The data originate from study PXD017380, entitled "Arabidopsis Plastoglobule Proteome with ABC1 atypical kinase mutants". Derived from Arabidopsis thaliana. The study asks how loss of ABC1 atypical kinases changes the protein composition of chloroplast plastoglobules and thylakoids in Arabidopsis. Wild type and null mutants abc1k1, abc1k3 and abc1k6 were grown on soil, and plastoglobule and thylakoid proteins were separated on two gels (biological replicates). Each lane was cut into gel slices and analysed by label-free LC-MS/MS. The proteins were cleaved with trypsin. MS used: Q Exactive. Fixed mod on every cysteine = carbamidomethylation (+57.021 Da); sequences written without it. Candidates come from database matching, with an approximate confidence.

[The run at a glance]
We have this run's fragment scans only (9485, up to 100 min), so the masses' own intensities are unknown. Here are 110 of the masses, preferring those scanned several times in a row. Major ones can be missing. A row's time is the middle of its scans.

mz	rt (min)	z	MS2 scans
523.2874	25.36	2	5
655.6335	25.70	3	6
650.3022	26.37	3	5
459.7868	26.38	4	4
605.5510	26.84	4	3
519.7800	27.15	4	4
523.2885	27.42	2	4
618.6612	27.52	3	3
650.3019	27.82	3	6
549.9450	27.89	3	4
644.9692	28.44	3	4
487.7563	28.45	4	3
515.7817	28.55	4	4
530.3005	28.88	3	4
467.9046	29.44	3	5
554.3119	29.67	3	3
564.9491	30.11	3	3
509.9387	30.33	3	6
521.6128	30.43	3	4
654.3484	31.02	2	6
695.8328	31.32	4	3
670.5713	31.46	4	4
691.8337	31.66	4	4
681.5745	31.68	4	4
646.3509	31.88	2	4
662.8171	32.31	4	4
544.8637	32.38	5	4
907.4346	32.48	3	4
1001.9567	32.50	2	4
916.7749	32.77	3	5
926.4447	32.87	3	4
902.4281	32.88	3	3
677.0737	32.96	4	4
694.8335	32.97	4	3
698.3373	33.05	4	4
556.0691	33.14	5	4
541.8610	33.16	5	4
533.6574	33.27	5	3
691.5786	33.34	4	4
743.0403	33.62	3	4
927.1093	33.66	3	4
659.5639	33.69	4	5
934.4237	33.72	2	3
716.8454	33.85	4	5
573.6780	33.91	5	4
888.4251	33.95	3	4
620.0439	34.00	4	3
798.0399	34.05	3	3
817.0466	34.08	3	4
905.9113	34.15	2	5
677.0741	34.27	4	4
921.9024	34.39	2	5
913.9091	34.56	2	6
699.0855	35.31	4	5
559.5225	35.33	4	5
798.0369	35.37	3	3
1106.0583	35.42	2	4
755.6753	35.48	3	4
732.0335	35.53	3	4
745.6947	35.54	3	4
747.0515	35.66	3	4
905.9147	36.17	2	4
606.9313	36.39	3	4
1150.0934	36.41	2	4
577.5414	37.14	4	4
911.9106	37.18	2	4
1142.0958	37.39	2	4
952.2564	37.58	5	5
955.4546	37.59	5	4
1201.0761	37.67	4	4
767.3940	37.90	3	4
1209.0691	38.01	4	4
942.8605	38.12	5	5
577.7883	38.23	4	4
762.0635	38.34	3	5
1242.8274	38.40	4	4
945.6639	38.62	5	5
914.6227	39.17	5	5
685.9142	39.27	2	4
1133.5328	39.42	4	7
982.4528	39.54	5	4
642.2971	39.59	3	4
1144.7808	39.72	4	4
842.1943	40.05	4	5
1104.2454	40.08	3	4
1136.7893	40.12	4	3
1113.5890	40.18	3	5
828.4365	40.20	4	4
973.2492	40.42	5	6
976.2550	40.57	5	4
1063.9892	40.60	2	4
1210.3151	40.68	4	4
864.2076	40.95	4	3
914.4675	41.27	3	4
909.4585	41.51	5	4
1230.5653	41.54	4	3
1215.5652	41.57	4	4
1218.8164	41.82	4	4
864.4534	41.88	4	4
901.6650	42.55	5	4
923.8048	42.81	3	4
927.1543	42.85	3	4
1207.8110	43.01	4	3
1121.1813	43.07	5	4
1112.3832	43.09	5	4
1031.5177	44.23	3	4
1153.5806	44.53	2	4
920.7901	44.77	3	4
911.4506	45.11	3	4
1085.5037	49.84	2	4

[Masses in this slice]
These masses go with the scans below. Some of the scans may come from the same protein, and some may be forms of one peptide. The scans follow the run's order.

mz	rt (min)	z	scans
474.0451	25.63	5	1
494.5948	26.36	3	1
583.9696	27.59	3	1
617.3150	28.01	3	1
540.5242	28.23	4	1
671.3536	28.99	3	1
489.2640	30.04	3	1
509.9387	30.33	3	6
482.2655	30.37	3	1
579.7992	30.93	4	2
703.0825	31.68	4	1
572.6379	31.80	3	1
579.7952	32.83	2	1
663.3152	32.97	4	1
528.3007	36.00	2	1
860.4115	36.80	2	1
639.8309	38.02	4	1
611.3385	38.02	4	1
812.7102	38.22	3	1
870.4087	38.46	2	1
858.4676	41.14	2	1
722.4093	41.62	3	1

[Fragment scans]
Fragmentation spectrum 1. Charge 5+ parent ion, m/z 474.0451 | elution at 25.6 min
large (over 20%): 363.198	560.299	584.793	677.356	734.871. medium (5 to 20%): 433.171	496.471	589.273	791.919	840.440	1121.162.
Interpretation: VVDAM[+15.9949]GVPIDGKGALSDHEQRR
Assignment confidence: 90%
Peaks accounted for:
363.198  y5 2+
584.793  y10 2+
677.356  y12 2+
734.871  y13 2+
560.299  y15 3+
589.273  b6

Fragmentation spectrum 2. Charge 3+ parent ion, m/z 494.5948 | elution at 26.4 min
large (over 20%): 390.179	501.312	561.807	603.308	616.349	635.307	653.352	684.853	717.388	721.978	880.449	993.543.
Interpretation: IVM[+15.9949]ELYTDKTPR
Assignment confidence: 99%
Peaks accounted for:
501.312  y4
616.349  y5
717.388  y6
880.449  y7
993.543  y8
635.307  y10 2+
684.853  y11 2+
603.308  y10-CH4SO 2+

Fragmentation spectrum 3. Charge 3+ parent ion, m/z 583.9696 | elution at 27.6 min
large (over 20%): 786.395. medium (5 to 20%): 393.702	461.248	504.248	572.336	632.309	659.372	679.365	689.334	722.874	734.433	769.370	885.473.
Interpretation: ASFSSGSLKVPGGAGGGSAR
Assignment confidence: 90%
Peaks accounted for:
504.248  y6
632.309  y8
689.334  y9
786.395  y10
393.702  y10 2+
679.365  y16 2+
722.874  y17 2+
769.370  y10-NH3

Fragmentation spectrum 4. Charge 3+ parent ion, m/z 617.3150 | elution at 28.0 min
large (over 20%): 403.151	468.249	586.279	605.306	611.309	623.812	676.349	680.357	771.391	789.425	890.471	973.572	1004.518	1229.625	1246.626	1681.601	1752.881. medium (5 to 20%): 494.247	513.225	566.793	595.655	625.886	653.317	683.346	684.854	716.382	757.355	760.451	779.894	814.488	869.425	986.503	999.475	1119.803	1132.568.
Interpretation: QYQALGGGANTIAHGYTK
Assignment confidence: 99%
Peaks accounted for:
468.249  y4
605.306  y5
676.349  y6
789.425  y7
890.471  y8
1004.518  y9
1132.568  y11
566.793  y11 2+
1246.626  y13
623.812  y13 2+
680.357  y14 2+
779.894  y16 2+
986.503  y9-H2O
494.247  y9-NH3 2+
771.391  y16-NH3 2+
757.355  b8-H2O
611.309  precursor-H2O 3+

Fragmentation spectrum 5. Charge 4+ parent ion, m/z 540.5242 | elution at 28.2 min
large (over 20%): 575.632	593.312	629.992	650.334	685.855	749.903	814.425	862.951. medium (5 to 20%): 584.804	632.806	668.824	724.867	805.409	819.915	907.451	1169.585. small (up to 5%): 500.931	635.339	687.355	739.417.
Interpretation: DGVYPEKANPGREGVGLNMR
Assignment confidence: 90%
Peaks accounted for:
593.312  y11 2+
650.334  y12 2+
685.855  y13 2+
749.903  y14 2+
814.425  y15 2+
862.951  y16 2+
575.632  y16 3+
629.992  y17 3+
584.804  y11-NH3 2+

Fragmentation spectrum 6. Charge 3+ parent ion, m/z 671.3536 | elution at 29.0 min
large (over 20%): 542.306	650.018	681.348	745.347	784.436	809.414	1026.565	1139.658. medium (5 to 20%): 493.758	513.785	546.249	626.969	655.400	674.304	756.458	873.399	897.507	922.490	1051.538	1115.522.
Interpretation: RTVNALEIELQAQHSM[+15.9949]R
Assignment confidence: 98%
Peaks accounted for:
546.249  y4
674.304  y5
745.347  y6
873.399  y7
1115.522  y9
542.306  b5
655.400  b6
784.436  b7
897.507  b8
1026.565  b9
513.785  b9 2+
1139.658  b10
681.348  y6-CH4SO
922.490  y8-CH4SO
1051.538  y9-CH4SO
650.018  precursor-CH4SO 3+

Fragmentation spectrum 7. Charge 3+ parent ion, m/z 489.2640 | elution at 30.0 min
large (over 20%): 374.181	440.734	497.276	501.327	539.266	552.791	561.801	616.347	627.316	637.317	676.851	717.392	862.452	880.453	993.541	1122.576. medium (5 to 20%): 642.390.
Relative to scan 2, this peptide measures about 15.99 Da lighter. The peaks in common include that scan's y5, y6, y7 and y8. Moved by the same mass, divided by the ion's charge: that scan's y10 2+ to 627.316, y11 2+ to 676.851.
Interpretation: IVMELYTDKTPR
Assignment confidence: 99%
Peaks accounted for:
616.347  y5
717.392  y6
880.453  y7
440.734  y7 2+
993.541  y8
497.276  y8 2+
1122.576  y9
561.801  y9 2+
627.316  y10 2+
676.851  y11 2+
862.452  y7-H2O
552.791  y9-H2O 2+
637.317  b11-H2O 2+

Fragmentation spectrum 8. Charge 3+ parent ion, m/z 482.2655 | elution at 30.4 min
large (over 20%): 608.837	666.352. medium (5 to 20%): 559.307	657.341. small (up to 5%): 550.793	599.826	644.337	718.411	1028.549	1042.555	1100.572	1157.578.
Interpretation: IDVNERITSLER
Assignment confidence: 90%
Peaks accounted for:
718.411  y6
559.307  y9 2+
608.837  y10 2+
666.352  y11 2+
1028.549  b9
1100.572  y9-NH3
550.793  y9-NH3 2+
599.826  y10-H2O 2+
657.341  y11-H2O 2+

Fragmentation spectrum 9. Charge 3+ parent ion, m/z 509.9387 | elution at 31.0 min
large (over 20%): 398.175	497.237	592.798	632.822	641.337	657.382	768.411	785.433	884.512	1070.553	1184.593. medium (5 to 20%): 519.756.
Interpretation: VFPNGEVQYLHPK
Assignment confidence: 99%
Peaks accounted for:
657.382  y5
785.433  y6
884.512  y7
1070.553  y9
1184.593  y10
592.798  y10 2+
641.337  y11 2+
768.411  y6-NH3
632.822  y11-NH3 2+
497.237  int. PNGEV

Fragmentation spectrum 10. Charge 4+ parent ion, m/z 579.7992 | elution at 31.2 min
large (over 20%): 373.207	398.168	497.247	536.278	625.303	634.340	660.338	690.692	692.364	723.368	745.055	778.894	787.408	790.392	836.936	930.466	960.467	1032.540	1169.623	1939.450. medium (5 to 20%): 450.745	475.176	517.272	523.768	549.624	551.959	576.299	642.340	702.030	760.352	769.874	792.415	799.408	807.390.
Interpretation: VFPNGEVQYLHPKDGVYPEK
Assignment confidence: 90%
Peaks accounted for:
373.207  y3
536.278  y4
692.364  y6
807.390  y7
1032.540  y9
723.368  y12 2+
787.408  y13 2+
836.936  y14 2+
690.692  y18 3+
576.299  y10-H2O 2+
778.894  y13-NH3 2+
497.247  b5-H2O
398.168  int. PNGE
660.338  int. PKDGVY

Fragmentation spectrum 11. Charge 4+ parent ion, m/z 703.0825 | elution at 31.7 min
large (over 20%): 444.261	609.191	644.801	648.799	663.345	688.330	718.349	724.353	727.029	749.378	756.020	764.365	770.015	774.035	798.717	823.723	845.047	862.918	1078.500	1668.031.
Interpretation: unknown

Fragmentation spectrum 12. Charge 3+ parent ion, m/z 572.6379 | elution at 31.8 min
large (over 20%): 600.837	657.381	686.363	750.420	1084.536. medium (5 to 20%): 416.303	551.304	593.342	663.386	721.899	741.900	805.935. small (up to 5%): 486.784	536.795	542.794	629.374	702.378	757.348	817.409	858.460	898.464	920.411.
Interpretation: SEGELVEAVDRDLRK
Assignment confidence: 99%
Peaks accounted for:
416.303  y3
486.784  y8 2+
551.304  y9 2+
600.837  y10 2+
657.381  y11 2+
721.899  y12 2+
750.420  y13 2+
542.794  y9-NH3 2+
741.900  y13-NH3 2+
805.935  y14-H2O 2+

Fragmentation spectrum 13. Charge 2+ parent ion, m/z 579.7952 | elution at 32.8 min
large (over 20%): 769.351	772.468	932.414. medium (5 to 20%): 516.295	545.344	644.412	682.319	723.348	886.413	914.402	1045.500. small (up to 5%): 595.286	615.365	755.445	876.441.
Interpretation: LLYSSAFS[+27.9949]SR
Assignment confidence: 40%
Alternative assignments: LLYSSAFSS[+27.9949]R (40%); LLYSS[+27.9949]AFSSR (10%)
The peaks do not settle the modification site.
Peaks accounted for under the best match:
595.286  y5
682.319  y6
769.351  y7
932.414  y8
1045.500  y9
914.402  y8-H2O

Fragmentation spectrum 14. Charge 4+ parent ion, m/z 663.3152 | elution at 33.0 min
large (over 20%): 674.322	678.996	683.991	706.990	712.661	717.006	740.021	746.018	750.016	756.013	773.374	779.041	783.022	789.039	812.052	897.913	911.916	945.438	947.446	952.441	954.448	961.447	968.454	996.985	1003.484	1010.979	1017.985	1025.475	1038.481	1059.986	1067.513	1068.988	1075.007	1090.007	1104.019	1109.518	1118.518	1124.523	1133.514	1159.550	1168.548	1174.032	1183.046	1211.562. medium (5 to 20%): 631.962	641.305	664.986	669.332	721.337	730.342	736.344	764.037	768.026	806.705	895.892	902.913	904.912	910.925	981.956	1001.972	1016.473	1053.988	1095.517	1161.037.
Interpretation: no confident match

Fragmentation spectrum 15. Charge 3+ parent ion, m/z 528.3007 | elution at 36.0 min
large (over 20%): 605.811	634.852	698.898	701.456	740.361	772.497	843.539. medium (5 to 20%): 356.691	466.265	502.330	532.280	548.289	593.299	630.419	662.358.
Interpretation: SVKDYFAAAKEILK
Assignment confidence: 99%
Peaks accounted for:
502.330  y4
630.419  y5
701.456  y6
772.497  y7
843.539  y8
634.852  y11 2+
698.898  y12 2+
593.299  b5
740.361  b6
605.811  b11 2+
662.358  b12 2+
532.280  b10-H2O 2+

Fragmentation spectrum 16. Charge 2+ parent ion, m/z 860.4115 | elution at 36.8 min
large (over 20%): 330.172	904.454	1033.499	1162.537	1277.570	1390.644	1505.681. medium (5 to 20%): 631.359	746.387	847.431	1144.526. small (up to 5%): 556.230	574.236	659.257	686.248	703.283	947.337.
Interpretation: not identified

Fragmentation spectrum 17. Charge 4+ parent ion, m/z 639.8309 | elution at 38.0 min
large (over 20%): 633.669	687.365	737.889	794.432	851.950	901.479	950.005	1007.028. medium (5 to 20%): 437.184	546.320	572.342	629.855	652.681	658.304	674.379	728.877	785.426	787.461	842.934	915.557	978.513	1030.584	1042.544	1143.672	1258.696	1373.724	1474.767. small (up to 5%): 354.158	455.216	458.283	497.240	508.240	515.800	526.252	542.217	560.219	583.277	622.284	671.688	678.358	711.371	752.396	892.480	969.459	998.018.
Interpretation: ELETAGGPVDLTDDLDKLQGKWR
Assignment confidence: 99%
Peaks accounted for:
546.320  y4
674.379  y5
787.461  y6
915.557  y7
458.283  y7 2+
1030.584  y8
515.800  y8 2+
1143.672  y9
572.342  y9 2+
1258.696  y10
629.855  y10 2+
1373.724  y11
687.365  y11 2+
1474.767  y12
737.889  y12 2+
794.432  y13 2+
851.950  y14 2+
901.479  y15 2+
950.005  y16 2+
633.669  y16 3+
978.513  y17 2+
652.681  y17 3+
1007.028  y18 2+
671.688  y18 3+
1042.544  y19 2+
658.304  b7
969.459  b10
678.358  y11-H2O 2+
728.877  y12-H2O 2+
785.426  y13-H2O 2+
842.934  y14-H2O 2+
892.480  y15-H2O 2+
998.018  y18-H2O 2+
455.216  b4-H2O
526.252  b5-H2O
583.277  b6-H2O

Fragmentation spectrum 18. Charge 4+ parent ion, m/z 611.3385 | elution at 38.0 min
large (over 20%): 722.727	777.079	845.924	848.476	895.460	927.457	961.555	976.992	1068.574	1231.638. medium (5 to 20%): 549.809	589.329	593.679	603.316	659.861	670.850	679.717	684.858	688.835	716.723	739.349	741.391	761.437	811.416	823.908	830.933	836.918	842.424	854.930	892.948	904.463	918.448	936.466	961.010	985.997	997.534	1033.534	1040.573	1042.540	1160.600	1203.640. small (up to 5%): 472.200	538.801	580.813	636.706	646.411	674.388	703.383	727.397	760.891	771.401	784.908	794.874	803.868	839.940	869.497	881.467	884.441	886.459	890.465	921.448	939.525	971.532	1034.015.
Interpretation: LYEEEIRVLQAHISDTSVIVK
Assignment confidence: 95%
Peaks accounted for:
646.411  y6
761.437  y7
848.476  y8
961.555  y9
549.809  y10 2+
593.679  y16 3+
636.706  y17 3+
679.717  y18 3+
722.727  y19 3+
777.079  y20 3+
741.391  b12 2+
1042.540  b18 2+
890.465  b15-NH3 2+
1033.534  b18-H2O 2+
1034.015  b18-NH3 2+

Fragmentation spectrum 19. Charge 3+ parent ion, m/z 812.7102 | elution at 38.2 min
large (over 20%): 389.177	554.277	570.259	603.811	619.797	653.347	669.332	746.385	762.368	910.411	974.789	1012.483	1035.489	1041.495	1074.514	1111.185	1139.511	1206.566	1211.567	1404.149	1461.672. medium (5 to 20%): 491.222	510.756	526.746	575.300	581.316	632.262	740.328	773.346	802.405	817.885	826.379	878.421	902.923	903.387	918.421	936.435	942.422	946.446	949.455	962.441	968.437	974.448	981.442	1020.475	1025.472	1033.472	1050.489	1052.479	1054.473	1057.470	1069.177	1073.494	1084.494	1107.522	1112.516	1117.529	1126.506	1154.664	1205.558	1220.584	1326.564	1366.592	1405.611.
Interpretation: unidentified

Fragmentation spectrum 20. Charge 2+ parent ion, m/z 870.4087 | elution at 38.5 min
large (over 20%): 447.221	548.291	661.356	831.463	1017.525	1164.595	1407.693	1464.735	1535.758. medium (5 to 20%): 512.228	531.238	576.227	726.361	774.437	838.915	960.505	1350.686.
Interpretation: GM[+15.9949]AGGWFGEGILTGNEK
Assignment confidence: 99%
Peaks accounted for:
447.221  y4
661.356  y6
774.437  y7
831.463  y8
960.505  y9
1017.525  y10
1164.595  y11
1350.686  y12
1407.693  y13
1464.735  y14
1535.758  y15
576.227  b6
531.238  y5-NH3
512.228  b6-CH4SO

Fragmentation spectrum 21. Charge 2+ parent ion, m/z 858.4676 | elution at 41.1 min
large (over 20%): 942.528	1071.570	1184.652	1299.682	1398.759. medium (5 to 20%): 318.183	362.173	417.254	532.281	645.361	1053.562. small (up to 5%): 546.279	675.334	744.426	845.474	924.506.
Interpretation: AVFVDLEPTVID[+14.0157]EVR
Assignment confidence: 40%
Alternative assignments: AVFVDLEPTVIDE[+14.0157]VR (40%); AVFVDLEPTVIDEVR[+14.0157] (5%)
The peaks do not settle the modification site.
Peaks accounted for under the best match:
744.426  y6
845.474  y7
942.528  y8
1299.682  y11
1398.759  y12
318.183  b3
417.254  b4
532.281  b5
645.361  b6
1071.570  b10
1184.652  b11
924.506  y8-H2O
1053.562  b10-H2O
362.173  int. FVD

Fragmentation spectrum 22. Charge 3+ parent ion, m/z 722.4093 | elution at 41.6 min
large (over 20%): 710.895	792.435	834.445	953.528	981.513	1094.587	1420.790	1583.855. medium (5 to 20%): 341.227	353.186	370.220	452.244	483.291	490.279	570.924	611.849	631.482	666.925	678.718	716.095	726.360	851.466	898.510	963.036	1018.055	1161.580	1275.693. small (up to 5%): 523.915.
Interpretation: LQQLVYPTKLFYTFYLK
Assignment confidence: 99%
Peaks accounted for:
834.445  y6
981.513  y7
1094.587  y8
611.849  y9 2+
1420.790  y11
710.895  y11 2+
1583.855  y12
792.435  y12 2+
898.510  y14 2+
483.291  b4
953.528  b15 2+
1018.055  y16-NH3 2+
353.186  b3-NH3

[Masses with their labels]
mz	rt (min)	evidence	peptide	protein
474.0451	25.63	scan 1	VVDAM[+15.9949]GVPIDGKGALSDHEQRR	ATPA
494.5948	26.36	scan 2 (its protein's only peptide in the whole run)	IVM[+15.9949]ELYTDKTPR	CYP18-3 (rests on one peptide)
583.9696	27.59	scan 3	ASFSSGSLKVPGGAGGGSAR	-
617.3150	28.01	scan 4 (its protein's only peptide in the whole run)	QYQALGGGANTIAHGYTK	PIP1-2 (rests on one peptide)
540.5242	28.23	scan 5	DGVYPEKANPGREGVGLNMR	psaD1 (or a close relative)
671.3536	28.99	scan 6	RTVNALEIELQAQHSM[+15.9949]R	-
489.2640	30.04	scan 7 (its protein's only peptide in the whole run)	IVMELYTDKTPR	CYP18-3 (rests on one peptide)
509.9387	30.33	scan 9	VFPNGEVQYLHPK	psaD1 (or a close relative)
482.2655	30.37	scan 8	IDVNERITSLER	PAP13
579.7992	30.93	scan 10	VFPNGEVQYLHPKDGVYPEK	psaD1 (or a close relative)
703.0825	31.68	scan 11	unassigned	-
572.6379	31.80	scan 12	SEGELVEAVDRDLRK	PPOX1
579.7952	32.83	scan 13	LLYSSAFS[+27.9949]SR (site uncertain)	PAP6
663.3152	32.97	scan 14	unassigned	-
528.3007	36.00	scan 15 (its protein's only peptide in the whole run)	SVKDYFAAAKEILK	PES1 (rests on one peptide)
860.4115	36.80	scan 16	unassigned	-
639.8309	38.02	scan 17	ELETAGGPVDLTDDLDKLQGKWR	PAP6
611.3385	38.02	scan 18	LYEEEIRVLQAHISDTSVIVK	-
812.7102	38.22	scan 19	unassigned	-
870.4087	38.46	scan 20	GM[+15.9949]AGGWFGEGILTGNEK	-
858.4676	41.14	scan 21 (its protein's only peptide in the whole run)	AVFVDLEPTVID[+14.0157]EVR (site uncertain)	TUBA5 (or a close relative) (rests on one peptide)
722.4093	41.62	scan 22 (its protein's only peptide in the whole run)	LQQLVYPTKLFYTFYLK	AOC1 (or a close relative) (rests on one peptide)

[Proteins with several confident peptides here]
- Scans 5, 9 and 10: 3 peptides of Photosystem I reaction center subunit II-1, chloroplastic (psaD1, Q9S7H1). These scans cover residues 155-187 of its 208 residues. Each could also come from a close relative.
- Scans 13 and 17: 2 peptides of Plastid-lipid-associated protein 6, chloroplastic (PAP6, Q9LW57). These scans cover residues 118-150 of its 284 residues.